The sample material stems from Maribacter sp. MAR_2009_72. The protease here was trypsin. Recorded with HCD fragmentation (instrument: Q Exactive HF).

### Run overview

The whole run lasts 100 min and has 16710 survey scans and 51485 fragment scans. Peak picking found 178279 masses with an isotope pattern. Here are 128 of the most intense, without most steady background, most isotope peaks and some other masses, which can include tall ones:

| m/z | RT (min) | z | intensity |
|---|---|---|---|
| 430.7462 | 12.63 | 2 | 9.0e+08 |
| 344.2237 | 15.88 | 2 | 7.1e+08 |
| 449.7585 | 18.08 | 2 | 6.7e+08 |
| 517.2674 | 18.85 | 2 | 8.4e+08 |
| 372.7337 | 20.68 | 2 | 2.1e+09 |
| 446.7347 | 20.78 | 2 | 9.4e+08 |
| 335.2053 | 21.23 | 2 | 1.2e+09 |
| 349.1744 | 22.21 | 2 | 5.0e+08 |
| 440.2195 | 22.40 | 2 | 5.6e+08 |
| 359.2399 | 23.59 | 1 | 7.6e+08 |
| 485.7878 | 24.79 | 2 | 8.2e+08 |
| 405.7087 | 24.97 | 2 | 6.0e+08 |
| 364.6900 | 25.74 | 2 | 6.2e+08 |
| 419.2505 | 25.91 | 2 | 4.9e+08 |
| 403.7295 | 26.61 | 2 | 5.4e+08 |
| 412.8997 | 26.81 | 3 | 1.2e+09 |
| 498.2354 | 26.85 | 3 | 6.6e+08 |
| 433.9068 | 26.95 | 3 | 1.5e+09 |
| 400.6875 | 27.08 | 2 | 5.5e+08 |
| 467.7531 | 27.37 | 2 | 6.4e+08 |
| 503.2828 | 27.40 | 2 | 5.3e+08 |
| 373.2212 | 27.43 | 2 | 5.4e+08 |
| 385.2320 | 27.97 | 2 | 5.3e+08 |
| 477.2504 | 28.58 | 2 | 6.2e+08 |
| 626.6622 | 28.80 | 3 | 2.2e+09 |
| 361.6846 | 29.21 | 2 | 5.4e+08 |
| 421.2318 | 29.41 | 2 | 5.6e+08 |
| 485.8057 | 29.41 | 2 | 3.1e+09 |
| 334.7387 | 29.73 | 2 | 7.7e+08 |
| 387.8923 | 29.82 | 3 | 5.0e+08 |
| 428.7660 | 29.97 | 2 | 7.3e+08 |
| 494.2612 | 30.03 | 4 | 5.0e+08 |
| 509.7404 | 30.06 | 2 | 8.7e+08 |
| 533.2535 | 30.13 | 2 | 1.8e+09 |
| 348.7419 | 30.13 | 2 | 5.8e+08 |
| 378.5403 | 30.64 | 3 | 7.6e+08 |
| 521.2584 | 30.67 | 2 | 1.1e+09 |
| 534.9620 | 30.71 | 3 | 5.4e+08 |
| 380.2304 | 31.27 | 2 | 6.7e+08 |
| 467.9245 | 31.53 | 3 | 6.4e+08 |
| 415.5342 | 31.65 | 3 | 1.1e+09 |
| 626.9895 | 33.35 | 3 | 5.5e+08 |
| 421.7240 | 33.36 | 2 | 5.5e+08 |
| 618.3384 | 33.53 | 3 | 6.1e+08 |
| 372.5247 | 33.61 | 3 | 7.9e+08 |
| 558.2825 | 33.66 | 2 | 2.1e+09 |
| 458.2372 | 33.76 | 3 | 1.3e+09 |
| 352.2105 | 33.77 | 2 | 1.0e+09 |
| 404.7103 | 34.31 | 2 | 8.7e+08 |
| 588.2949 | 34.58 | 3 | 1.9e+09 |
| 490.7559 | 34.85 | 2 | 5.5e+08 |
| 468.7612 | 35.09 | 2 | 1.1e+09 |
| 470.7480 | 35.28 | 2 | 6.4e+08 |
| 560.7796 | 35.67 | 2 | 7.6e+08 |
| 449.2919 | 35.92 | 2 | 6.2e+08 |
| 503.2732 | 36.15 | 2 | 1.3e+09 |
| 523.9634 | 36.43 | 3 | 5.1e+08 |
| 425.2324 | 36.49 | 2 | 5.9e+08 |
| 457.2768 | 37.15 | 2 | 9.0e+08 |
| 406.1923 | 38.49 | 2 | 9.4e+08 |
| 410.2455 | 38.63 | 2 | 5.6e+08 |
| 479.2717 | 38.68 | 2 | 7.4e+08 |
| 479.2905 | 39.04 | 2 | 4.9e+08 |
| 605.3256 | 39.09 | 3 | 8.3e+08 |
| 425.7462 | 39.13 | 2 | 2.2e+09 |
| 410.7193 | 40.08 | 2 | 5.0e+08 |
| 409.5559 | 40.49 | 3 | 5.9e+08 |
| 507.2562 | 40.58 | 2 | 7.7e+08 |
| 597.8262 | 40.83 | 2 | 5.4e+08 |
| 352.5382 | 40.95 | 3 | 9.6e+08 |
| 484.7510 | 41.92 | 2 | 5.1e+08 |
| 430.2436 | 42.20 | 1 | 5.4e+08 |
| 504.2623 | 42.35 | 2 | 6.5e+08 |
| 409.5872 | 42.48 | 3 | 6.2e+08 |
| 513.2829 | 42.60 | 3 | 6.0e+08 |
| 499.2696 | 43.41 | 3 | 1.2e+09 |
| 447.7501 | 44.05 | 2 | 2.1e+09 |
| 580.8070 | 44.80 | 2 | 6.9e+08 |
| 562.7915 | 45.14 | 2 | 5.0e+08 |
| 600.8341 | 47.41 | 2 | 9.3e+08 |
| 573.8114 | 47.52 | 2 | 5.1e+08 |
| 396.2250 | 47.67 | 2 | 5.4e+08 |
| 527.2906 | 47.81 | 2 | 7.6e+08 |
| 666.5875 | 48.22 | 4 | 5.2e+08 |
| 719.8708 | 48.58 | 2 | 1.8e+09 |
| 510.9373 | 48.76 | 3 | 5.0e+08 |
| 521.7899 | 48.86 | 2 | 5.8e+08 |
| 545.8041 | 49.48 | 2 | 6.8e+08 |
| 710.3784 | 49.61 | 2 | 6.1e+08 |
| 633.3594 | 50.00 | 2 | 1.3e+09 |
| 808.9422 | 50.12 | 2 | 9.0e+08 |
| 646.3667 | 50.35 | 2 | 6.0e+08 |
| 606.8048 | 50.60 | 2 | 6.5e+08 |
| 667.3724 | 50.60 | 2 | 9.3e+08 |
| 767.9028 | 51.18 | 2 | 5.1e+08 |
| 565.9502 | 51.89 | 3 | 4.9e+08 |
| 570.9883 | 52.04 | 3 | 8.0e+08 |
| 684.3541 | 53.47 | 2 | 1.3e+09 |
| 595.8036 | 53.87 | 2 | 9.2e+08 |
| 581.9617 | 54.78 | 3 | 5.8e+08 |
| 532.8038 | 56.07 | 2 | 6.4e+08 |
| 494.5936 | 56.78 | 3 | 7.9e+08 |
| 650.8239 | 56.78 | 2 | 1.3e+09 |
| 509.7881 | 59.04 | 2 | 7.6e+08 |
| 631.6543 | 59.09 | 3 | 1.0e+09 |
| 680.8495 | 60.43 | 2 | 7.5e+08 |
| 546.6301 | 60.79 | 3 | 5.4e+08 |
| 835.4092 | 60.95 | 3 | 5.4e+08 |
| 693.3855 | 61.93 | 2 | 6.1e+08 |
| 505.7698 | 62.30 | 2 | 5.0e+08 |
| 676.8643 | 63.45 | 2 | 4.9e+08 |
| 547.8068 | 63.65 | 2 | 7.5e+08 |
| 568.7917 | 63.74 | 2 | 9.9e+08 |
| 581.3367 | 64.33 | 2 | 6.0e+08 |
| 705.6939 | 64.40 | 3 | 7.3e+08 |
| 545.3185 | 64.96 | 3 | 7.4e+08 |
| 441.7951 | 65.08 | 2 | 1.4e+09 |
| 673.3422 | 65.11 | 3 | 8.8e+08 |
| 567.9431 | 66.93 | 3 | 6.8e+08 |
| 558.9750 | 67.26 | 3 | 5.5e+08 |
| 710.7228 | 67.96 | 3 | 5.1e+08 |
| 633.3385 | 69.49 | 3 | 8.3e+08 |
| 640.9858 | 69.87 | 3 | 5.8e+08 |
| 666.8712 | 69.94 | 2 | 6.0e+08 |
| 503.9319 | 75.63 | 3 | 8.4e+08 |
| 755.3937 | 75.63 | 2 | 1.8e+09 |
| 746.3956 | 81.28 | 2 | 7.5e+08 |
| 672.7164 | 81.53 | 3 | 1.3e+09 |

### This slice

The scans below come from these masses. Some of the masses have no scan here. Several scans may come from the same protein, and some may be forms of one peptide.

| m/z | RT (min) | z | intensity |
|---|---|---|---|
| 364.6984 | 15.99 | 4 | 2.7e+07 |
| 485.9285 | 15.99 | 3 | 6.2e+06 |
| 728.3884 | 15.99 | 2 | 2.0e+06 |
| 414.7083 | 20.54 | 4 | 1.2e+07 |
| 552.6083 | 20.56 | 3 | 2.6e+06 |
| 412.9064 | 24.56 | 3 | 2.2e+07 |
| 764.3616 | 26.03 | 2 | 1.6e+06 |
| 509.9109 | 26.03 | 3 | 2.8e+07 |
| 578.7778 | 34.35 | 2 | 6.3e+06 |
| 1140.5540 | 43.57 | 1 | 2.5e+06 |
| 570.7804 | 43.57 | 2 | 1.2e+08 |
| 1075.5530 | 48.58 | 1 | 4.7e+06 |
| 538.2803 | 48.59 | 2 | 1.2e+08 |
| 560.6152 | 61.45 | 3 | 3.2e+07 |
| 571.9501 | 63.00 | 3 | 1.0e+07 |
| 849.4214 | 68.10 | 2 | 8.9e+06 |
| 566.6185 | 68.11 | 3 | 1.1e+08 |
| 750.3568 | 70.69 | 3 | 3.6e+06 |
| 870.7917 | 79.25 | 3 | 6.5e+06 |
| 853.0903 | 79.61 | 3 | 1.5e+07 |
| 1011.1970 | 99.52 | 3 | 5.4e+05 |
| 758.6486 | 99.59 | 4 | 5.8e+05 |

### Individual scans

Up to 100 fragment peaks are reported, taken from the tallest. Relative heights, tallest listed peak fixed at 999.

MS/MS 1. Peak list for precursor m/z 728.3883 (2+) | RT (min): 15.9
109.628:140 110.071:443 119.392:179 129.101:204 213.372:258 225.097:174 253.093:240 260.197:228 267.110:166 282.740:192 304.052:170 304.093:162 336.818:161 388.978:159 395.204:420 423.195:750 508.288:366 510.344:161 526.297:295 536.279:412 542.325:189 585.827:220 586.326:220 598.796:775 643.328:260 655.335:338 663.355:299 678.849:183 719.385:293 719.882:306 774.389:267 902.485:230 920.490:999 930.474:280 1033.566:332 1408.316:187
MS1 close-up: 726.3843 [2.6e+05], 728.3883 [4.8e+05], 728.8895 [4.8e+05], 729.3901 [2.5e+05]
Suggested sequence: VADHIGTVHHEIK
Chance of being right: 99%
Protein: asparagine synthase (glutamine-hydrolyzing) (SAMN05192540_2099, A0A1H4NY96, Maribacter dokdonensis)
Peak identities:
| m/z | ion |
|---|---|
| 110.07 | immonium H |
| 129.10 | y1-H2O+ |
| 225.10 | int. DH-CO |
| 253.09 | int. DH |
| 260.20 | y2+ |
| 395.20 | a4+ |
| 423.20 | b4+ |
| 508.29 | y4-H2O+ |
| 526.30 | y4+ |
| 536.28 | b5+ |
| 585.83 | y10++ |
| 586.33 | y10++ M+1 |
| 598.80 | b11++ |
| 643.33 | y11++ |
| 655.34 | b12++ |
| 663.36 | y5+ |
| 678.85 | y12++ |
| 719.39 | prec-H2O++ |
| 719.88 | prec-NH3++ |
| 902.49 | y8-H2O+ |
| 920.49 | y8+ |
| 930.47 | b9+ |
| 1033.57 | y9+ |

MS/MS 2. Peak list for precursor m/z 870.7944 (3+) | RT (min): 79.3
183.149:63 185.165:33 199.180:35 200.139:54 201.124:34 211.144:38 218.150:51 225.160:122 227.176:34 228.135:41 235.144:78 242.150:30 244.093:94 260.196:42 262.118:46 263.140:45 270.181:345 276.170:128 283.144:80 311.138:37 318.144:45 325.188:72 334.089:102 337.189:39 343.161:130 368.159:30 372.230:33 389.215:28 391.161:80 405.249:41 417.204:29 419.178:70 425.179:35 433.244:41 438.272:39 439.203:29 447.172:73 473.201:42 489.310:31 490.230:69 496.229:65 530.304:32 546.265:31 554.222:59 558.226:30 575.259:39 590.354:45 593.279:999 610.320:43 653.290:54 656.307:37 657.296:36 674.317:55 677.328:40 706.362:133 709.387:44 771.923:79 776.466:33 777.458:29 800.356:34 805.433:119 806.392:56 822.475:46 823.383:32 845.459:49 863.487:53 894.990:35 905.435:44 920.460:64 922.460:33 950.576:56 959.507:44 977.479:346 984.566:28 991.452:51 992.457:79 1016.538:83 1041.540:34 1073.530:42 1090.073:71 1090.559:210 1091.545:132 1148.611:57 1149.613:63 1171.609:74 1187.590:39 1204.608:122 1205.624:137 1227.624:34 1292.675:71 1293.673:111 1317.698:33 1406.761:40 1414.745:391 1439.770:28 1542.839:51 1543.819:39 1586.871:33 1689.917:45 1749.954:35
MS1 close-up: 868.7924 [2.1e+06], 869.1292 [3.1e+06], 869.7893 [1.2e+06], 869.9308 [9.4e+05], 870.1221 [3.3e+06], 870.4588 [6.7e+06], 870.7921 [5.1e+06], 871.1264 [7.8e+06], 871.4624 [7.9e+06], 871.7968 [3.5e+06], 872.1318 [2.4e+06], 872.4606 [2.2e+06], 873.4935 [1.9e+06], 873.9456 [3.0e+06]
Suggested sequence: QLMSDVPYGVLLSGGLDSSVTSAIAK picked at isotope +2
Chance of being right: 90%
Protein: asparagine synthase (glutamine-hydrolyzing) (SAMN05192540_2099, A0A1H4NY96, Maribacter dokdonensis)
Peak identities:
| m/z | ion |
|---|---|
| 200.14 | y2-H2O+ |
| 201.12 | y2-NH3+ |
| 218.15 | y2+ |
| 242.15 | b2+ |
| 489.31 | y5+ |
| 558.23 | b5-NH3+ |
| 575.26 | b5+ |
| 590.35 | y6+ |
| 656.31 | b6-H2O+ |
| 657.30 | b6-NH3+ |
| 674.32 | b6+ |
| 776.47 | y8+ |
| 845.46 | y9-H2O+ |
| 863.49 | y9+ |
| 959.51 | y20-NH3++ |
| 991.45 | b9+ |
| 992.46 | b9+ M+1 |
| 1148.61 | y12+ |
| 1149.61 | y12+ M+1 |
| 1205.62 | y13+ |
| 1292.68 | y14+ |
| 1293.67 | y14+ M+1 |

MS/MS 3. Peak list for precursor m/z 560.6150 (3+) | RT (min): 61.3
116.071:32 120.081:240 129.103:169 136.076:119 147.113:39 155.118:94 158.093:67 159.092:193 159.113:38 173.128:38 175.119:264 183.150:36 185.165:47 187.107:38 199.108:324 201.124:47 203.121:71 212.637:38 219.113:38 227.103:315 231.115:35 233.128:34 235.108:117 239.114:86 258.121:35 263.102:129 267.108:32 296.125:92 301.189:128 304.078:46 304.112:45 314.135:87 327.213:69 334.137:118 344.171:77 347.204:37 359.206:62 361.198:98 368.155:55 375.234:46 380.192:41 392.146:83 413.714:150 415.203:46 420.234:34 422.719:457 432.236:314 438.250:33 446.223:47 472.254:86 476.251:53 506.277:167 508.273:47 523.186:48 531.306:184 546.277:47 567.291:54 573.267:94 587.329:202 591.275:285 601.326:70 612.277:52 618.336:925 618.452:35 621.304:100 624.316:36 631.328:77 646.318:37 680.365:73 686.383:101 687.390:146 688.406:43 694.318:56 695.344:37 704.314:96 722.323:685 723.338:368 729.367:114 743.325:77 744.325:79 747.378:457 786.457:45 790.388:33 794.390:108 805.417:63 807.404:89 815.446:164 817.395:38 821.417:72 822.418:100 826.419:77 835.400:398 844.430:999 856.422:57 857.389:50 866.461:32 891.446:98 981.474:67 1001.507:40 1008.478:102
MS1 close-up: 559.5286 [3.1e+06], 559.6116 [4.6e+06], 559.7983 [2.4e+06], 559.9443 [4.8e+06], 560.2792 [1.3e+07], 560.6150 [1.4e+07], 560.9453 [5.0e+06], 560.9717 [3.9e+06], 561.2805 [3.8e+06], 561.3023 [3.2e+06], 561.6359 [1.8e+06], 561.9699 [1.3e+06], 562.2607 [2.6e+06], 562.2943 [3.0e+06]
Suggested sequence: KAFEDMLPESVAWR picked at isotope +1
Chance of being right: 99%
Protein: asparagine synthase (glutamine-hydrolyzing) (SAMN05192540_2099, A0A1H4NY96, Maribacter dokdonensis)
Peak identities:
| m/z | ion |
|---|---|
| 120.08 | immonium F |
| 158.09 | y1-NH3+ |
| 159.09 | immonium W |
| 159.11 | int. SV-CO |
| 175.12 | y1+ |
| 187.11 | int. SV |
| 199.11 | int. PE-CO |
| 219.11 | int. AF |
| 227.10 | int. PE |
| 296.13 | int. PES-H2O |
| 314.14 | int. PES |
| 344.17 | y2-NH3+ |
| 347.20 | b3+ |
| 361.20 | y2+ |
| 392.15 | int. FED |
| 413.71 | y7-H2O++ |
| 422.72 | y7++ |
| 432.24 | y3+ |
| 476.25 | b4+ |
| 523.19 | int. FEDM |
| 531.31 | y4+ |
| 573.27 | b5-H2O+ |
| 591.28 | b5+ |
| 618.34 | y5+ |
| 704.31 | b6-H2O+ |
| 722.32 | b6+ |
| 729.37 | y6-H2O+ |
| 747.38 | y6+ |
| 807.40 | a7+ |
| 817.40 | b7-H2O+ |
| 826.42 | y7-H2O+ |
| 835.40 | b7+ |
| 844.43 | y7+ |

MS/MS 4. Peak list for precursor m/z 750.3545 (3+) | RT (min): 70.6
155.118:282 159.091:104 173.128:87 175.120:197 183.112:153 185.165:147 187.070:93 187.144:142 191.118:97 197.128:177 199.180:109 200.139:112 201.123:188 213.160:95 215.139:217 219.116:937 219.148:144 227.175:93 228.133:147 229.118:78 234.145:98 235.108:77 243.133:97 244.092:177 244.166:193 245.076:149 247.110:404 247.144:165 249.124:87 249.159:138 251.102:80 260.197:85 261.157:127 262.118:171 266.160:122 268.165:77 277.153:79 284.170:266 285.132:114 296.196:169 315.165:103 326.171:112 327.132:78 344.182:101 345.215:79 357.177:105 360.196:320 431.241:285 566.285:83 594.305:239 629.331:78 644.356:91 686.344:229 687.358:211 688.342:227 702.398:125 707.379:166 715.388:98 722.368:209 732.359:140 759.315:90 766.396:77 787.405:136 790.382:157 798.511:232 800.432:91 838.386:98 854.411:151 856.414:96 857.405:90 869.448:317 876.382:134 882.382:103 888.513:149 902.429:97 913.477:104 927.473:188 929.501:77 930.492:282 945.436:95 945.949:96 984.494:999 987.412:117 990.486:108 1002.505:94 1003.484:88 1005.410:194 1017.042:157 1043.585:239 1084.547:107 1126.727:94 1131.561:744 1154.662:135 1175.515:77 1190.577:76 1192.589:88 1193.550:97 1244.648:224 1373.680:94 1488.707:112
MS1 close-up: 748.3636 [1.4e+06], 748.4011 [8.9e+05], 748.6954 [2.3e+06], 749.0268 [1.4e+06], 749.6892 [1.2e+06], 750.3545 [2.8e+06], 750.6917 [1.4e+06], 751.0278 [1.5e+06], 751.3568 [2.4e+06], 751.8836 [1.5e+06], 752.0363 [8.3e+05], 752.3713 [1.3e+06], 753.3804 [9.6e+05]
Suggested sequence: M(ox)VLSGEGADELFGGYLYFHK
Chance of being right: 99%
Protein: asparagine synthase (glutamine-hydrolyzing) (SAMN05192540_2099, A0A1H4NY96, Maribacter dokdonensis)
Peak identities:
| m/z | ion |
|---|---|
| 183.11 | b2-CH4SO+ |
| 219.12 | a2+ |
| 244.09 | int. GEG |
| 247.11 | b2+ |
| 262.12 | int. FGG |
| 266.16 | y2-H2O+ |
| 284.17 | y2+ |
| 296.20 | b3-CH4SO+ |
| 360.20 | b3+ |
| 431.24 | y3+ |
| 566.29 | y9++ |
| 594.31 | y4+ |
| 687.36 | y11++ |
| 707.38 | y5+ |
| 876.38 | b9+ |
| 927.47 | y7+ |
| 945.44 | y17++ |
| 984.49 | y8+ |
| 987.41 | b10-H2O+ |
| 1005.41 | b10+ |
| 1131.56 | y9+ |
| 1244.65 | y10+ |
| 1373.68 | y11+ |
| 1488.71 | y12+ |

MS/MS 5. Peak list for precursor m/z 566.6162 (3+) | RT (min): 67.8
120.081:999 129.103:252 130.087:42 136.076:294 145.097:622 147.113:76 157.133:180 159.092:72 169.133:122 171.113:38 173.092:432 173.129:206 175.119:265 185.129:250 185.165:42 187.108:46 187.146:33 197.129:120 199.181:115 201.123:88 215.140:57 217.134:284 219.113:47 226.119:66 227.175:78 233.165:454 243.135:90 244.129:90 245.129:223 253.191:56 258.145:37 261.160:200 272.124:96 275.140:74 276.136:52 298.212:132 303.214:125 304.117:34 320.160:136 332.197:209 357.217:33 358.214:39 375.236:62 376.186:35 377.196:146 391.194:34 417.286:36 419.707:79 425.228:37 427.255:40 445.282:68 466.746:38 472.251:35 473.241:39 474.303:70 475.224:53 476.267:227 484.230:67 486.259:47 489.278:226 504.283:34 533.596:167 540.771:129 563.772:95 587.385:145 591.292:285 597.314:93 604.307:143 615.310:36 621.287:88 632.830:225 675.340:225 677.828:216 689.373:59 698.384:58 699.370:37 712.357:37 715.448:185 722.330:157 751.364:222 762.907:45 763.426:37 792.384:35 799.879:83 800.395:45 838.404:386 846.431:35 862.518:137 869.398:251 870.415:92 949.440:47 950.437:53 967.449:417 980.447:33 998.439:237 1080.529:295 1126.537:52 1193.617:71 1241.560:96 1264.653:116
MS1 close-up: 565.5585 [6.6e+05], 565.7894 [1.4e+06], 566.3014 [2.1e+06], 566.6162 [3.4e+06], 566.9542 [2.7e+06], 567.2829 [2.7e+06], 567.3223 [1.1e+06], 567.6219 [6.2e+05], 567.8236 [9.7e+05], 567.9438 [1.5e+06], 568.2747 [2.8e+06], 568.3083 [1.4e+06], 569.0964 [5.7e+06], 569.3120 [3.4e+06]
Suggested sequence: VPFLDKEFMDVAMR
Chance of being right: 99%
Protein: asparagine synthase (glutamine-hydrolyzing) (SAMN05192540_2099, A0A1H4NY96, Maribacter dokdonensis)
Peak identities:
| m/z | ion |
|---|---|
| 120.08 | immonium F |
| 169.13 | a2+ |
| 175.12 | y1+ |
| 197.13 | b2+ |
| 358.21 | int. PFL |
| 376.19 | int. FLD |
| 377.20 | y3+ |
| 473.24 | int. PFLD |
| 476.27 | y4+ |
| 533.60 | y13+++ |
| 563.77 | y9++ |
| 591.29 | y5+ |
| 621.29 | y10++ |
| 677.83 | y11++ |
| 722.33 | y6+ |
| 751.36 | y12++ |
| 799.88 | y13++ |
| 869.40 | y7+ |
| 998.44 | y8+ |
| 1126.54 | y9+ |
| 1241.56 | y10+ |
Likely also present: TAFIALLEYADGEKR/3 at m/z 566.30, with b2+ 173.09, y2+ 303.21, b3+ 320.16, y4+ 489.28, b5+ 504.28, y5+ 604.31, y6+ 675.34, y7+ 838.40, y8+ 967.45, y9+ 1080.53, y10+ 1193.62, y11+ 1264.65

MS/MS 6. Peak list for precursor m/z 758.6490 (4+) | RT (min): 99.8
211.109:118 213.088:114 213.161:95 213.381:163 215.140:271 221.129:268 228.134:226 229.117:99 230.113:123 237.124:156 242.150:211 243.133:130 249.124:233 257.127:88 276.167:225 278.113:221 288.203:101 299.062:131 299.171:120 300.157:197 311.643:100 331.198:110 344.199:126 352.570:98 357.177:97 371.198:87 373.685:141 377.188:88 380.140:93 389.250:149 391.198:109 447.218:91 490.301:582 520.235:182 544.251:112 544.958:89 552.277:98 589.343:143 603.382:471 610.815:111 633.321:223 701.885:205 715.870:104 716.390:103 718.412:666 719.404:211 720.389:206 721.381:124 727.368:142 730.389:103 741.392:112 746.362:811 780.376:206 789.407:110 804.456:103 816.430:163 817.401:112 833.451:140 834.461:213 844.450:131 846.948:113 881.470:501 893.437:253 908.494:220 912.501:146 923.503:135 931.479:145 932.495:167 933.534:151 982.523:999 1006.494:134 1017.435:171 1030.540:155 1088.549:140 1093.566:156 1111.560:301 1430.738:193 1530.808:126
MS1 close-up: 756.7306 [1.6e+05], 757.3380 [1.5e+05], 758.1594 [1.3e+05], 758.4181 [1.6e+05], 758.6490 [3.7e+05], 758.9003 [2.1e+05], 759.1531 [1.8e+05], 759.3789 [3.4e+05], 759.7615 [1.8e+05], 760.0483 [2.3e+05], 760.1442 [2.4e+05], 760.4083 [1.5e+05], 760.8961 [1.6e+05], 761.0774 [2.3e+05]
Suggested sequence: FTIQEGLDAIKDVVYNLETYDITTIR picked at isotope +1
Chance of being right: 95%
Protein: asparagine synthase (glutamine-hydrolyzing) (SAMN05192540_2099, A0A1H4NY96, Maribacter dokdonensis)
Peak identities:
| m/z | ion |
|---|---|
| 221.13 | a2+ |
| 249.12 | b2+ |
| 288.20 | y2+ |
| 300.16 | int. EGL |
| 344.20 | b3-H2O+ |
| 357.18 | int. NLE |
| 389.25 | y3+ |
| 391.20 | int. YNL |
| 490.30 | y4+ |
| 603.38 | y5+ |
| 715.87 | b13++ |
| 718.41 | y6+ |
| 789.41 | b7+ |
| 846.95 | b15++ |
| 881.47 | y7+ |
| 982.52 | y8+ |
| 1088.55 | b10+ |
| 1093.57 | y9-H2O+ |
| 1111.56 | y9+ |
| 1430.74 | b13+ |

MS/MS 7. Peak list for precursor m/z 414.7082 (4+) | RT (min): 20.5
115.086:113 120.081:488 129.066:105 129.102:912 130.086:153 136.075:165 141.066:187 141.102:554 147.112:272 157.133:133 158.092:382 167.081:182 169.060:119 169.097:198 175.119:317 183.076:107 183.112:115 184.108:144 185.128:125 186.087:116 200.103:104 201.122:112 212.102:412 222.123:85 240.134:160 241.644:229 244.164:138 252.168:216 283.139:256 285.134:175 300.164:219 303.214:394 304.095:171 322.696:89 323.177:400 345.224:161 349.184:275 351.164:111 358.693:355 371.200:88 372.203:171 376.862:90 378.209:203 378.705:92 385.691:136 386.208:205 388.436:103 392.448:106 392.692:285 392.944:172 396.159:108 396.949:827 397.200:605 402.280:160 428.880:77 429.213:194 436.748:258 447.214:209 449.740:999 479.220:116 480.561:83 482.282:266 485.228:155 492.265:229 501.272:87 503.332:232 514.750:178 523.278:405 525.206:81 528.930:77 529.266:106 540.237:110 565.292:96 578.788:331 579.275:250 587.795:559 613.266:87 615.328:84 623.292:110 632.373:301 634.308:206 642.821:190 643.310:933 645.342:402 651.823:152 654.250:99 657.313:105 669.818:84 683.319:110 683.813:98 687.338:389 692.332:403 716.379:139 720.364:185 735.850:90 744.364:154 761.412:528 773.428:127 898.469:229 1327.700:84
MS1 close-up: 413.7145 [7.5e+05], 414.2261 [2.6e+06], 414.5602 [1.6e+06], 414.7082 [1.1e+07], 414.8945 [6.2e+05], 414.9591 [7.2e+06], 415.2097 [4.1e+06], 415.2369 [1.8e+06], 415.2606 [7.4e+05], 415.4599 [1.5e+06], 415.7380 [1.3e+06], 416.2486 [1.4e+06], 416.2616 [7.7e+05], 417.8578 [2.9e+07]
Suggested sequence: APNAQEFHEETVRK
Chance of being right: 99%
Protein: asparagine synthase (glutamine-hydrolyzing) (SAMN05192540_2099, A0A1H4NY96, Maribacter dokdonensis)
Peak identities:
| m/z | ion |
|---|---|
| 120.08 | immonium F |
| 129.10 | y1-H2O+ |
| 130.09 | y1-NH3+ |
| 141.10 | a2+ |
| 147.11 | y1+ |
| 158.09 | int. NA-CO |
| 169.10 | b2+ |
| 183.11 | int. TV-H2O |
| 184.11 | int. PN-CO |
| 186.09 | int. NA |
| 200.10 | int. AQ |
| 201.12 | int. TV |
| 212.10 | int. PN |
| 252.17 | y4++ |
| 283.14 | b3+ |
| 285.13 | int. FH |
| 300.16 | y7+++ |
| 303.21 | y2+ |
| 349.18 | y8+++ |
| 372.20 | y6-H2O++ |
| 396.95 | y13++++ |
| 397.20 | y13++++ M+1 |
| 402.28 | y3+ |
| 449.74 | y7++ |
| 503.33 | y4+ |
| 523.28 | y8++ |
| 528.93 | y13+++ |
| 529.27 | y13+++ M+1 |
| 540.24 | int. PNAQE |
| 578.79 | y9-H2O++ |
| 579.28 | y9-NH3++ |
| 587.80 | y9++ |
| 632.37 | y5+ |
| 642.82 | y10-H2O++ |
| 643.31 | y10-NH3++ |
| 651.82 | y10++ |
| 687.34 | y11++ |
| 735.85 | y12-NH3++ |
| 744.36 | y12++ |
| 761.41 | y6+ |
| 898.47 | y7+ |

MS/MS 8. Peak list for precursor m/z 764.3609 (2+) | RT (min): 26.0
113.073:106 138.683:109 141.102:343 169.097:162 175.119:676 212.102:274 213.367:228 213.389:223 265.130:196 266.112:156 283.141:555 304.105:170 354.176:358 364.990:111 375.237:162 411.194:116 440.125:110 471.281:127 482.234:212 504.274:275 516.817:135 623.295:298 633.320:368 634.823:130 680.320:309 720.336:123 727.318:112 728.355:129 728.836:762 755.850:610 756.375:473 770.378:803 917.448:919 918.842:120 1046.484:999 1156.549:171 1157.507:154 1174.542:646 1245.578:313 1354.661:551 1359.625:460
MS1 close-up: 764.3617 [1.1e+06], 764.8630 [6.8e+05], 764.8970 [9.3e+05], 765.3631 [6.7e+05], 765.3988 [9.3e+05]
Against scan 7, this peptide measures about 128.10 Da lighter. Recurring here: scan 7's b2+ and b3+. Shifted by that mass: that scan's y2+ to 175.12 (y1+ here), y4+ to 375.24 (y3+ here), y5+ to 504.27 (y4+ here), y6+ to 633.32 (y5+ here), y7+ to 770.38 (y6+ here).
Suggested sequence: APNAQEFHEETVR
Chance of being right: 99%
Protein: asparagine synthase (glutamine-hydrolyzing) (SAMN05192540_2099, A0A1H4NY96, Maribacter dokdonensis)
Peak identities:
| m/z | ion |
|---|---|
| 141.10 | a2+ |
| 169.10 | b2+ |
| 175.12 | y1+ |
| 212.10 | int. PN |
| 265.13 | b3-H2O+ |
| 266.11 | b3-NH3+ |
| 283.14 | b3+ |
| 354.18 | b4+ |
| 375.24 | y3+ |
| 411.19 | int. PNAQ |
| 482.23 | b5+ |
| 504.27 | y4+ |
| 623.30 | y10++ |
| 633.32 | y5+ |
| 680.32 | y11++ |
| 720.34 | y12-NH3++ |
| 728.84 | y12++ |
| 755.85 | prec-NH3++ |
| 770.38 | y6+ |
| 917.45 | y7+ |
| 1046.48 | y8+ |
| 1156.55 | y9-H2O+ |
| 1157.51 | y9-NH3+ |
| 1174.54 | y9+ |
| 1245.58 | y10+ |
| 1359.63 | y11+ |

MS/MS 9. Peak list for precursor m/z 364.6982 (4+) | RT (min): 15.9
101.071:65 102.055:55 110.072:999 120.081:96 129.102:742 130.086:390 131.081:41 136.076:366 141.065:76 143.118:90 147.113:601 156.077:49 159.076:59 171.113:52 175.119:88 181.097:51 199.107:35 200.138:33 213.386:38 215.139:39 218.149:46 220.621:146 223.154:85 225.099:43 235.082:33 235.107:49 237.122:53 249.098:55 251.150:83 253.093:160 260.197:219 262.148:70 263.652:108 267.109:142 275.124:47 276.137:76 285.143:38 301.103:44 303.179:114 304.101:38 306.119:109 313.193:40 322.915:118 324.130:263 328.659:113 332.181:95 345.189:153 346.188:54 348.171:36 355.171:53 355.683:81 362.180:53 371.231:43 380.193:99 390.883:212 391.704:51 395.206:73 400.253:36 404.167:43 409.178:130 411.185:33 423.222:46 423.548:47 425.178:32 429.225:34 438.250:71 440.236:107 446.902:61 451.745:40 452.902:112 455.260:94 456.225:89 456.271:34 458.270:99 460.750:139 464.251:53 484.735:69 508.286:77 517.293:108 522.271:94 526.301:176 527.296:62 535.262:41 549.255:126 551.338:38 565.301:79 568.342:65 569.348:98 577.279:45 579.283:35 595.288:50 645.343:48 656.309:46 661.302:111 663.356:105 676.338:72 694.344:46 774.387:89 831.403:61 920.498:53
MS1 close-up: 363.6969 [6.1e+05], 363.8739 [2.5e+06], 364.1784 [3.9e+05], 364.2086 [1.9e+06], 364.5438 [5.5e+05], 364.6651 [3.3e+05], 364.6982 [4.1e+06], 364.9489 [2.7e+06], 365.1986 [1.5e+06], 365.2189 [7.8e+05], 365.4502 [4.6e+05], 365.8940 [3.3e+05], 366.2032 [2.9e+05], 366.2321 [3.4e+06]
The same neutral mass as scan 1, at another charge and at about the same time. Shared peaks include that scan's y2+, y4+, y5+ and y8+.
Suggested sequence: VADHIGTVHHEIK
Chance of being right: 99%
Protein: asparagine synthase (glutamine-hydrolyzing) (SAMN05192540_2099, A0A1H4NY96, Maribacter dokdonensis)
Peak identities:
| m/z | ion |
|---|---|
| 102.06 | immonium E |
| 110.07 | immonium H |
| 129.10 | y1-H2O+ |
| 130.09 | y1-NH3+ |
| 143.12 | a2+ |
| 147.11 | y1+ |
| 171.11 | b2+ |
| 260.20 | y2+ |
| 263.65 | y4++ |
| 324.13 | int. ADH |
| 332.18 | y5++ |
| 362.18 | int. HEI-H2O |
| 371.23 | y3-H2O+ |
| 380.19 | int. HEI |
| 390.88 | y10+++ |
| 395.21 | int. GTVH |
| 404.17 | int. HHE |
| 429.23 | y11+++ |
| 451.75 | y8-H2O++ |
| 452.90 | y12+++ |
| 460.75 | y8++ |
| 508.29 | y4-H2O+ |
| 517.29 | y9++ |
| 526.30 | y4+ |
| 645.34 | y5-H2O+ |
| 663.36 | y5+ |
| 676.34 | b7-H2O+ |
| 694.34 | b7+ |
| 920.50 | y8+ |

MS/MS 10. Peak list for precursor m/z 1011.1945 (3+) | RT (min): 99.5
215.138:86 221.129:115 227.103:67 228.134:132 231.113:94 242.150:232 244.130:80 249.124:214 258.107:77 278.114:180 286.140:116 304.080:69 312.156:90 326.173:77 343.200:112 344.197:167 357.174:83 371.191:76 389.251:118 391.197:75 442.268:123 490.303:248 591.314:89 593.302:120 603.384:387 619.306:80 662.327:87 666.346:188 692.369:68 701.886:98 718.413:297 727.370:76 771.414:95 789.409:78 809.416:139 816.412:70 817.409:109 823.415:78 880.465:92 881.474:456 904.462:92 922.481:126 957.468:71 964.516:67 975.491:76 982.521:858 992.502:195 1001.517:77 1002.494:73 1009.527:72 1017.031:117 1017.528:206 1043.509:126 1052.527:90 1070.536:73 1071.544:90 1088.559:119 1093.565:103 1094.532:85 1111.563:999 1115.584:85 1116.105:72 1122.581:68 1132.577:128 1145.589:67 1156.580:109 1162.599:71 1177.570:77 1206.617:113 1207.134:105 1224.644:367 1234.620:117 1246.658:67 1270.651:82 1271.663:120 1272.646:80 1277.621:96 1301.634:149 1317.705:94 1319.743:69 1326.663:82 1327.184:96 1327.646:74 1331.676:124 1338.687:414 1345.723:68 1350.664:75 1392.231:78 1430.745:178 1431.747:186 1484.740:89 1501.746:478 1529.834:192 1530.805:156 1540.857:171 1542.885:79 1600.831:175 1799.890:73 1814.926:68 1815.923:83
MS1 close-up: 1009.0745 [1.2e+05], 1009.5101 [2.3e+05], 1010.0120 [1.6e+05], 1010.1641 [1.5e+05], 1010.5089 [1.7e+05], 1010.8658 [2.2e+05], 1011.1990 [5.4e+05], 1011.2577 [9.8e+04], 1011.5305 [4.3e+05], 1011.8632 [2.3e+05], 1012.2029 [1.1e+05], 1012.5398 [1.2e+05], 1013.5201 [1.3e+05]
Suggested sequence: FTIQEGLDAIKDVVYNLETYDITTIR picked at isotope +1
Chance of being right: 99%
Protein: asparagine synthase (glutamine-hydrolyzing) (SAMN05192540_2099, A0A1H4NY96, Maribacter dokdonensis)
Peak identities:
| m/z | ion |
|---|---|
| 215.14 | int. TI |
| 221.13 | a2+ |
| 228.13 | int. NL |
| 231.11 | b2-H2O+ |
| 242.15 | int. IQ |
| 244.13 | int. KD |
| 249.12 | b2+ |
| 258.11 | int. QE |
| 278.11 | int. YN |
| 286.14 | int. GLD |
| 343.20 | int. TIQ |
| 344.20 | b3-H2O+ |
| 357.17 | int. NLE |
| 371.19 | int. IQE |
| 389.25 | y3+ |
| 391.20 | int. YNL |
| 442.27 | int. KDVV |
| 490.30 | y4+ |
| 591.31 | a5+ |
| 603.38 | y5+ |
| 619.31 | b5+ |
| 666.35 | b12++ |
| 718.41 | y6+ |
| 771.41 | b7-H2O+ |
| 789.41 | b7+ |
| 881.47 | y7+ |
| 957.47 | b9-H2O+ |
| 964.52 | y8-H2O+ |
| 975.49 | b9+ |
| 982.52 | y8+ |
| 1070.54 | b10-H2O+ |
| 1071.54 | b10-NH3+ |
| 1088.56 | b10+ |
| 1093.57 | y9-H2O+ |
| 1094.53 | y9-NH3+ |
| 1111.56 | y9+ |
| 1206.62 | y21++ |
| 1224.64 | y10+ |
| 1326.66 | y23-NH3++ |
| 1331.68 | b12+ |
| 1338.69 | y11+ |
| 1430.75 | b13+ |
| 1431.75 | b13+ M+1 |
| 1484.74 | y12-NH3+ |
| 1501.75 | y12+ |
| 1529.83 | b14+ |
| 1600.83 | y13+ |
| 1814.93 | y15+ |
| 1815.92 | y15+ M+1 |

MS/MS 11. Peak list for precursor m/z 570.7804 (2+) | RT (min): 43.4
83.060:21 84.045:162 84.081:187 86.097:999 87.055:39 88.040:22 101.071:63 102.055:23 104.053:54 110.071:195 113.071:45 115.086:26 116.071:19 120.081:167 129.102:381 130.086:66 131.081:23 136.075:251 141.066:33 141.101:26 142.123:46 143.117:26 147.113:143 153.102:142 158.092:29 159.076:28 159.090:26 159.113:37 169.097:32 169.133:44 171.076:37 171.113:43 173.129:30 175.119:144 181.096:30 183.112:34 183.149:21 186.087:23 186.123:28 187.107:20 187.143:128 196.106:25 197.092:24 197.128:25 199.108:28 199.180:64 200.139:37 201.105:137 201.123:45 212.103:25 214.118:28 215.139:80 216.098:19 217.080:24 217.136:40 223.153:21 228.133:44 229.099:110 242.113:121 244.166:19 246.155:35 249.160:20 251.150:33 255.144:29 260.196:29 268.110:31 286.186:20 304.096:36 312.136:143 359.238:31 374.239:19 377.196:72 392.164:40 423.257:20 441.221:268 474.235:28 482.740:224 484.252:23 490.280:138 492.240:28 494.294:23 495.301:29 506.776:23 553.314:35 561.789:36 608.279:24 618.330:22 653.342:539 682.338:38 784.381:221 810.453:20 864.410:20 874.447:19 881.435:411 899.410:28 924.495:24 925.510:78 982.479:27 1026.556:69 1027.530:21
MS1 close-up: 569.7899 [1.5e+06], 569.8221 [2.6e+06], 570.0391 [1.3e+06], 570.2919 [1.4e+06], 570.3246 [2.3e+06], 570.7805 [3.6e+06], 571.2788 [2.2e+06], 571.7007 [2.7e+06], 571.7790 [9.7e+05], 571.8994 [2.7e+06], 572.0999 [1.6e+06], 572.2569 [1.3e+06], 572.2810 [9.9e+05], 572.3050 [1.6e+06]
Suggested sequence: ASTPMYLMAR
Chance of being right: 99%
Protein: asparagine synthase (glutamine-hydrolyzing) (SAMN05192540_2099, A0A1H4NY96, Maribacter dokdonensis)
Peak identities:
| m/z | ion |
|---|---|
| 86.10 | immonium L/I |
| 104.05 | immonium M |
| 131.08 | a2+ |
| 136.08 | immonium Y |
| 141.07 | b2-H2O+ |
| 158.09 | y1-NH3+ |
| 159.08 | b2+ |
| 171.11 | int. TP-CO |
| 175.12 | y1+ |
| 181.10 | int. TP-H2O |
| 199.11 | int. TP |
| 201.11 | int. PM-CO |
| 229.10 | int. PM |
| 242.11 | b3-H2O+ |
| 246.16 | y2+ |
| 377.20 | y3+ |
| 392.16 | int. PMY |
| 441.22 | y7++ |
| 482.74 | y8-H2O++ |
| 490.28 | y4+ |
| 653.34 | y5+ |
| 784.38 | y6+ |
| 864.41 | y7-NH3+ |
| 881.44 | y7+ |
| 982.48 | y8+ |

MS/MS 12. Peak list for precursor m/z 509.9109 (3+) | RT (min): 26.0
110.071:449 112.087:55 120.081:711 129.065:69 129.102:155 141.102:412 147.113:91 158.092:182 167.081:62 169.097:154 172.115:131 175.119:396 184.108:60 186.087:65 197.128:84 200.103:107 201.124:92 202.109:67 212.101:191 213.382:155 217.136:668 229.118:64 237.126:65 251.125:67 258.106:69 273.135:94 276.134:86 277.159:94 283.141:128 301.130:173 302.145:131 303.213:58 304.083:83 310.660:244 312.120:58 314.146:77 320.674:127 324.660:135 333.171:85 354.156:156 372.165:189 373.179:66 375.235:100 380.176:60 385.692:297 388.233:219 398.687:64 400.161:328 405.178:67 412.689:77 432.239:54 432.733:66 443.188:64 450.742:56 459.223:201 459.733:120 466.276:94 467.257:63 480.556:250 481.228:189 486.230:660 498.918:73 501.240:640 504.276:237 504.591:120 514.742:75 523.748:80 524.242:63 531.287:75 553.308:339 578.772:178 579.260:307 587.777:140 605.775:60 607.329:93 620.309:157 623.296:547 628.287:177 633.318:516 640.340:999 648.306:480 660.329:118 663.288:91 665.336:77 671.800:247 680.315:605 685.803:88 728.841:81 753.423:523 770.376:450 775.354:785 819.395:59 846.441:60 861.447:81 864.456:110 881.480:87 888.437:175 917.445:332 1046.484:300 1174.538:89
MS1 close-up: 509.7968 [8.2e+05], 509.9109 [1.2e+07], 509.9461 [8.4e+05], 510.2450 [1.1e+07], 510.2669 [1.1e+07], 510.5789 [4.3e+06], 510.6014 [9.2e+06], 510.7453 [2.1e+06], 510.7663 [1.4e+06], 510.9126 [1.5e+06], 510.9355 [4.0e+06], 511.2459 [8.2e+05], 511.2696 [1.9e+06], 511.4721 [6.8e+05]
Same neutral mass as scan 8, in a different charge state and at about the same time. The peaks in common include that scan's y5+, y6+, y7+, y8+, y9+, y10++, y11++ and y12++.
Suggested sequence: APNAQEFHEETVR
Chance of being right: 99%
Protein: asparagine synthase (glutamine-hydrolyzing) (SAMN05192540_2099, A0A1H4NY96, Maribacter dokdonensis)
Peak identities:
| m/z | ion |
|---|---|
| 110.07 | immonium H |
| 112.09 | immonium R-NH3 |
| 120.08 | immonium F |
| 141.10 | a2+ |
| 158.09 | y1-NH3+ |
| 169.10 | b2+ |
| 175.12 | y1+ |
| 283.14 | b3+ |
| 314.15 | int. NAQ |
| 375.24 | y3+ |
| 385.69 | y6++ |
| 405.18 | int. QEF |
| 443.19 | int. NAQE |
| 459.22 | y7++ |
| 486.23 | y12+++ |
| 504.28 | y4+ |
| 514.74 | y8-H2O++ |
| 523.75 | y8++ |
| 578.77 | y9-H2O++ |
| 579.26 | y9-NH3++ |
| 587.78 | y9++ |
| 623.30 | y10++ |
| 633.32 | y5+ |
| 671.80 | y11-NH3++ |
| 680.32 | y11++ |
| 728.84 | y12++ |
| 770.38 | y6+ |
| 917.45 | y7+ |
| 1046.48 | y8+ |
| 1174.54 | y9+ |
Likely also present: SREQFQLSSYKR/3 at m/z 510.27, with y2+ 303.21, b3+ 373.18, y3+ 466.28, b4+ 501.24, y4+ 553.31, y5+ 640.34, b5+ 648.31, y6+ 753.42, y7+ 881.48

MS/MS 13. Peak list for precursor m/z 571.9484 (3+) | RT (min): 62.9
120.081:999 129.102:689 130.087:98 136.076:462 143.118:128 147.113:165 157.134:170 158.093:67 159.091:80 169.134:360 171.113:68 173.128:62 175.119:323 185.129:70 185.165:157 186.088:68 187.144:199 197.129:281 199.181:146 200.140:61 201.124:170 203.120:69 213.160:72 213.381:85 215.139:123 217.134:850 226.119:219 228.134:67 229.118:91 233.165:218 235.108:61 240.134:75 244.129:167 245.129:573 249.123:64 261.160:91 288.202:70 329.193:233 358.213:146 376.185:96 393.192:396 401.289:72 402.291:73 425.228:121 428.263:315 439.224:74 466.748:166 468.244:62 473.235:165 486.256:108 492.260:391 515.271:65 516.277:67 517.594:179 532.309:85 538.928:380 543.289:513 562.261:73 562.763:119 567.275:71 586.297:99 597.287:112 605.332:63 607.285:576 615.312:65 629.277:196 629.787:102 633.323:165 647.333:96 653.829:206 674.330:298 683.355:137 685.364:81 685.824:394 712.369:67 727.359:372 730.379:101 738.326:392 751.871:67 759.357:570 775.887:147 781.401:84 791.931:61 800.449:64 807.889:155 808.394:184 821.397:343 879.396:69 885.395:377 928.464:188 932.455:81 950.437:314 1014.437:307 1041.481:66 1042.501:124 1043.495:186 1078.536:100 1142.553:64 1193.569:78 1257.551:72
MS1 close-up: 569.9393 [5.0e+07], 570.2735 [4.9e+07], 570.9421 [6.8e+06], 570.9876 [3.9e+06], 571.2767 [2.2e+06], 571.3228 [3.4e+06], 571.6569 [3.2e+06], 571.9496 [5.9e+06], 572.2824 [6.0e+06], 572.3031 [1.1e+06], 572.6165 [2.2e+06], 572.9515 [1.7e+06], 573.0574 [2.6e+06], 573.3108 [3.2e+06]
Relative to scan 5, this peptide measures about 16.00 Da heavier. Shared peaks include scan 5's b2+ and y1+. Moved by the same mass: scan 5's y3+ to 393.19, y4+ to 492.26, y5+ to 607.29, y6+ to 738.33, y7+ to 885.40.
Suggested sequence: VPFLDKEFMDVAM(ox)R
Chance of being right: 99%
Protein: asparagine synthase (glutamine-hydrolyzing) (SAMN05192540_2099, A0A1H4NY96, Maribacter dokdonensis)
Peak identities:
| m/z | ion |
|---|---|
| 120.08 | immonium F |
| 158.09 | y1-NH3+ |
| 169.13 | a2+ |
| 175.12 | y1+ |
| 197.13 | b2+ |
| 329.19 | y3-CH4SO+ |
| 358.21 | int. PFL |
| 376.19 | int. FLD |
| 393.19 | y3+ |
| 428.26 | y4-CH4SO+ |
| 473.24 | int. PFLD |
| 486.26 | int. LDKE |
| 492.26 | y4+ |
| 538.93 | y13+++ |
| 543.29 | y5-CH4SO+ |
| 562.76 | y9-H2O++ |
| 597.29 | y10-CH4SO++ |
| 607.29 | y5+ |
| 629.28 | y10++ |
| 653.83 | y11-CH4SO++ |
| 674.33 | y6-CH4SO+ |
| 685.82 | y11++ |
| 727.36 | y12-CH4SO++ |
| 730.38 | int. PFLDKE |
| 738.33 | y6+ |
| 759.36 | y12++ |
| 775.89 | y13-CH4SO++ |
| 807.89 | y13++ |
| 808.39 | y13++ M+1 |
| 821.40 | y7-CH4SO+ |
| 885.40 | y7+ |
| 950.44 | y8-CH4SO+ |
| 1014.44 | y8+ |
| 1078.54 | y9-CH4SO+ |
| 1257.55 | y10+ |

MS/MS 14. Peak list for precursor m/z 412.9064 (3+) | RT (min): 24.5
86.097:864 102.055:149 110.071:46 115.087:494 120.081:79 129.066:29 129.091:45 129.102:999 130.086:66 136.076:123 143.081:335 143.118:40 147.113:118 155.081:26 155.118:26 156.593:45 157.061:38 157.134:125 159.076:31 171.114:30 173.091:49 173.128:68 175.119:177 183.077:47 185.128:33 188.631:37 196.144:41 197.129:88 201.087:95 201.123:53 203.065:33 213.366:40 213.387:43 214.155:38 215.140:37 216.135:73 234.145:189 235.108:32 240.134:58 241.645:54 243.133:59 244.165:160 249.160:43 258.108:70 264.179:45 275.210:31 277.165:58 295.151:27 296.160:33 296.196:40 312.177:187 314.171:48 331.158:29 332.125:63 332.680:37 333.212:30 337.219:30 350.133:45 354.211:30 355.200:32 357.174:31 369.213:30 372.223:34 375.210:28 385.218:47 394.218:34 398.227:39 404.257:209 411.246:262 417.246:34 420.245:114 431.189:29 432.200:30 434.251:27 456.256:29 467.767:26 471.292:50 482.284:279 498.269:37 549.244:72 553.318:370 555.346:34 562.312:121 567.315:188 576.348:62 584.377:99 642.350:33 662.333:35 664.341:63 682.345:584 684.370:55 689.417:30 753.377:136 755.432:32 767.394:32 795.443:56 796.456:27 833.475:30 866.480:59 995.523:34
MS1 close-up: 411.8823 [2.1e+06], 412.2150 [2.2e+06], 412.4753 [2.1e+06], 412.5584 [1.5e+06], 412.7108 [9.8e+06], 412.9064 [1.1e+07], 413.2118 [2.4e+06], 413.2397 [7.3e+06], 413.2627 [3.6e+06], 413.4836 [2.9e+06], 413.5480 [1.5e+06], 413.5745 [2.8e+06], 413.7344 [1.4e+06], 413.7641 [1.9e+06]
Suggested sequence: IKEALEAAVHR
Chance of being right: 99%
Protein: asparagine synthase (glutamine-hydrolyzing) (SAMN05192540_2099, A0A1H4NY96, Maribacter dokdonensis)
Peak identities:
| m/z | ion |
|---|---|
| 86.10 | immonium L/I |
| 102.06 | immonium E |
| 110.07 | immonium H |
| 156.59 | y2++ |
| 175.12 | y1+ |
| 241.65 | y4++ |
| 277.17 | y5++ |
| 295.15 | y2-NH3+ |
| 296.16 | int. EAL-H2O |
| 312.18 | y2+ |
| 314.17 | int. EAL |
| 332.68 | y6-H2O++ |
| 369.21 | b7-H2O++ |
| 375.21 | y10+++ |
| 394.22 | y3-NH3+ |
| 398.23 | y7++ |
| 411.25 | y3+ |
| 482.28 | y4+ |
| 498.27 | y9++ |
| 553.32 | y5+ |
| 555.35 | b5+ |
| 562.31 | y10++ |
| 664.34 | y6-H2O+ |
| 755.43 | b7+ |
| 795.44 | y7+ |
| 866.48 | y8+ |
| 995.52 | y9+ |

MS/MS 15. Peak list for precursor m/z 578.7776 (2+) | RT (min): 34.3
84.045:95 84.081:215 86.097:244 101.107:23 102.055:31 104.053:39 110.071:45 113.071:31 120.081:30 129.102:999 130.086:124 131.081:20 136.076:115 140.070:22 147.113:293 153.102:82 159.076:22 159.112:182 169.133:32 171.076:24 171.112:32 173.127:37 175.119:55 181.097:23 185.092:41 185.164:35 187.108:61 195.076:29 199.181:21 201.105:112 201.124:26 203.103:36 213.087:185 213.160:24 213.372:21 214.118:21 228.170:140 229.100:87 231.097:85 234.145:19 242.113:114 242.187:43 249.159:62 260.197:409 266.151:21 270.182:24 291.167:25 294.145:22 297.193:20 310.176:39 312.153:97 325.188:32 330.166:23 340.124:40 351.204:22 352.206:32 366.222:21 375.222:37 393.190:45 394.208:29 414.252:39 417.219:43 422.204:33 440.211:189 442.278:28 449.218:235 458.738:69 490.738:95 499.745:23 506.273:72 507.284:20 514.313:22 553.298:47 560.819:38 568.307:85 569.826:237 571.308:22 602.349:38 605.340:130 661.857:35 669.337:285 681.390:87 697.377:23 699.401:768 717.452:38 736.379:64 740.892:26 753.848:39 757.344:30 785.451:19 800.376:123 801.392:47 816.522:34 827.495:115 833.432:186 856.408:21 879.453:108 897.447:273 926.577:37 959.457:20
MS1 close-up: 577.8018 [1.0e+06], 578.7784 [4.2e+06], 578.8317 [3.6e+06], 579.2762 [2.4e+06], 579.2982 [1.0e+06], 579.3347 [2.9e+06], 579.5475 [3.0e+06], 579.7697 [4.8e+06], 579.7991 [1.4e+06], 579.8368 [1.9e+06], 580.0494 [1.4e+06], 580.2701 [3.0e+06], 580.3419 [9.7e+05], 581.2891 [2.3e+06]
Relative to scan 11, this peptide measures about 15.99 Da heavier. The peaks in common include that scan's b2+ and y1+. Moved by the same mass, divided by the ion's charge: scan 11's y3+ to 393.19, y4+ to 506.27, y5+ to 669.34, y6+ to 800.38, y7++ to 449.22.
Suggested sequence: ASTPMYLM(ox)AR
Chance of being right: 99%
Protein: asparagine synthase (glutamine-hydrolyzing) (SAMN05192540_2099, A0A1H4NY96, Maribacter dokdonensis)
Peak identities:
| m/z | ion |
|---|---|
| 86.10 | immonium L/I |
| 104.05 | immonium M |
| 131.08 | a2+ |
| 136.08 | immonium Y |
| 159.08 | b2+ |
| 175.12 | y1+ |
| 242.11 | b3-H2O+ |
| 393.19 | y3+ |
| 417.22 | y7-CH4SO++ |
| 442.28 | y4-CH4SO+ |
| 449.22 | y7++ |
| 490.74 | y8-H2O++ |
| 499.75 | y8++ |
| 506.27 | y4+ |
| 605.34 | y5-CH4SO+ |
| 669.34 | y5+ |
| 736.38 | y6-CH4SO+ |
| 800.38 | y6+ |
| 833.43 | y7-CH4SO+ |

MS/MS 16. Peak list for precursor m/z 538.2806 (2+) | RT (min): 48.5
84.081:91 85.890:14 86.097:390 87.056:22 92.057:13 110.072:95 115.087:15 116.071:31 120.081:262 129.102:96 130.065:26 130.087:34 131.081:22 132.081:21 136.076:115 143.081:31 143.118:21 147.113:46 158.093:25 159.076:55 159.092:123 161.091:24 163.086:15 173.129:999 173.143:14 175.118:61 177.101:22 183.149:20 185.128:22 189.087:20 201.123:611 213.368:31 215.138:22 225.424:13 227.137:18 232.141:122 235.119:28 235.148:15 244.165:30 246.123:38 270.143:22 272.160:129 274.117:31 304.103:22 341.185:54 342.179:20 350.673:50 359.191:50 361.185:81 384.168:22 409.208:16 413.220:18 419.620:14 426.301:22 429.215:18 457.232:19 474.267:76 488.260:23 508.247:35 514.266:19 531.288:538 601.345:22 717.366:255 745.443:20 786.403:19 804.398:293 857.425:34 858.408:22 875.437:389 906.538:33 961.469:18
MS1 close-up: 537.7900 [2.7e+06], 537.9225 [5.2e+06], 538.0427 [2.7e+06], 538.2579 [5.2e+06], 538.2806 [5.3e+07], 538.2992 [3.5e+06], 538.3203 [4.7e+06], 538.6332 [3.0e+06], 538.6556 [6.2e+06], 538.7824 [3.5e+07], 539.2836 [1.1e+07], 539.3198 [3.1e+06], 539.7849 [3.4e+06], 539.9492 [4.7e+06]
Suggested sequence: SLASWGIEGR
Chance of being right: 99%
Protein: asparagine synthase (glutamine-hydrolyzing) (SAMN05192540_2099, A0A1H4NY96, Maribacter dokdonensis)
Peak identities:
| m/z | ion |
|---|---|
| 86.10 | immonium L/I |
| 131.08 | int. AS-CO |
| 158.09 | y1-NH3+ |
| 159.08 | int. AS |
| 159.09 | immonium W |
| 173.13 | a2+ |
| 175.12 | y1+ |
| 185.13 | int. LA |
| 201.12 | b2+ |
| 232.14 | y2+ |
| 244.17 | a3+ |
| 246.12 | int. SW-CO |
| 272.16 | b3+ |
| 274.12 | int. SW |
| 341.19 | b4-H2O+ |
| 350.67 | y6-NH3++ |
| 359.19 | b4+ |
| 361.19 | y3+ |
| 429.22 | y8-H2O++ |
| 474.27 | y4+ |
| 514.27 | y5-NH3+ |
| 531.29 | y5+ |
| 717.37 | y6+ |
| 804.40 | y7+ |
| 857.43 | y8-H2O+ |
| 858.41 | y8-NH3+ |
| 875.44 | y8+ |

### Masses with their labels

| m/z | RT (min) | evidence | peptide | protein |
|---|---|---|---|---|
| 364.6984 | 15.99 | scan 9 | VADHIGTVHHEIK | asparagine synthase (glutamine-hydrolyzing) (A0A1H4NY96) |
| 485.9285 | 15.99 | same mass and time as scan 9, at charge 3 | VADHIGTVHHEIK | asparagine synthase (glutamine-hydrolyzing) (A0A1H4NY96) |
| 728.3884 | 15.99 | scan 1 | VADHIGTVHHEIK | asparagine synthase (glutamine-hydrolyzing) (A0A1H4NY96) |
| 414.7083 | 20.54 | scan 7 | APNAQEFHEETVRK | asparagine synthase (glutamine-hydrolyzing) (A0A1H4NY96) |
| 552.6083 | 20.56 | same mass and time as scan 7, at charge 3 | APNAQEFHEETVRK | asparagine synthase (glutamine-hydrolyzing) (A0A1H4NY96) |
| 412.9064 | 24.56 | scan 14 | IKEALEAAVHR | asparagine synthase (glutamine-hydrolyzing) (A0A1H4NY96) |
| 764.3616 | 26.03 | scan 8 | APNAQEFHEETVR | asparagine synthase (glutamine-hydrolyzing) (A0A1H4NY96) |
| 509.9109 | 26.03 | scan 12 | APNAQEFHEETVR | asparagine synthase (glutamine-hydrolyzing) (A0A1H4NY96) |
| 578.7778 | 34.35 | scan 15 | ASTPMYLM(ox)AR | asparagine synthase (glutamine-hydrolyzing) (A0A1H4NY96) |
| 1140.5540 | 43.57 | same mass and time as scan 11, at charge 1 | ASTPMYLMAR | asparagine synthase (glutamine-hydrolyzing) (A0A1H4NY96) |
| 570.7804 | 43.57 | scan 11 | ASTPMYLMAR | asparagine synthase (glutamine-hydrolyzing) (A0A1H4NY96) |
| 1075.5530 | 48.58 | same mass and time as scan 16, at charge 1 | SLASWGIEGR | asparagine synthase (glutamine-hydrolyzing) (A0A1H4NY96) |
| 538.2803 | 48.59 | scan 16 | SLASWGIEGR | asparagine synthase (glutamine-hydrolyzing) (A0A1H4NY96) |
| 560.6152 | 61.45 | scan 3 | KAFEDMLPESVAWR picked at isotope +1 | asparagine synthase (glutamine-hydrolyzing) (A0A1H4NY96) |
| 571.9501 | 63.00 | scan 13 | VPFLDKEFMDVAM(ox)R | asparagine synthase (glutamine-hydrolyzing) (A0A1H4NY96) |
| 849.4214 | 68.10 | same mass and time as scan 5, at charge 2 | VPFLDKEFMDVAMR | asparagine synthase (glutamine-hydrolyzing) (A0A1H4NY96) |
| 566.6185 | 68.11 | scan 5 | VPFLDKEFMDVAMR | asparagine synthase (glutamine-hydrolyzing) (A0A1H4NY96) |
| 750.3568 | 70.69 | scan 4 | M(ox)VLSGEGADELFGGYLYFHK | asparagine synthase (glutamine-hydrolyzing) (A0A1H4NY96) |
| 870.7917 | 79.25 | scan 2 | QLMSDVPYGVLLSGGLDSSVTSAIAK picked at isotope +2 | asparagine synthase (glutamine-hydrolyzing) (A0A1H4NY96) |
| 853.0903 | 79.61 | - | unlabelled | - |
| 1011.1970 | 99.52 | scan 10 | FTIQEGLDAIKDVVYNLETYDITTIR picked at isotope +1 | asparagine synthase (glutamine-hydrolyzing) (A0A1H4NY96) |
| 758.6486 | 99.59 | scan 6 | FTIQEGLDAIKDVVYNLETYDITTIR picked at isotope +1 | asparagine synthase (glutamine-hydrolyzing) (A0A1H4NY96) |

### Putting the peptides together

- Scans 1, 2, 3, 4, 5, 6, 7, 8, 9, 10, 11, 12, 13, 14, 15 and 16: 11 peptides of asparagine synthase (glutamine-hydrolyzing) (SAMN05192540_2099, A0A1H4NY96, Maribacter dokdonensis). These scans cover residues 212-248, 287-335, 344-377, 392-415 and 435-448 of its 557 residues.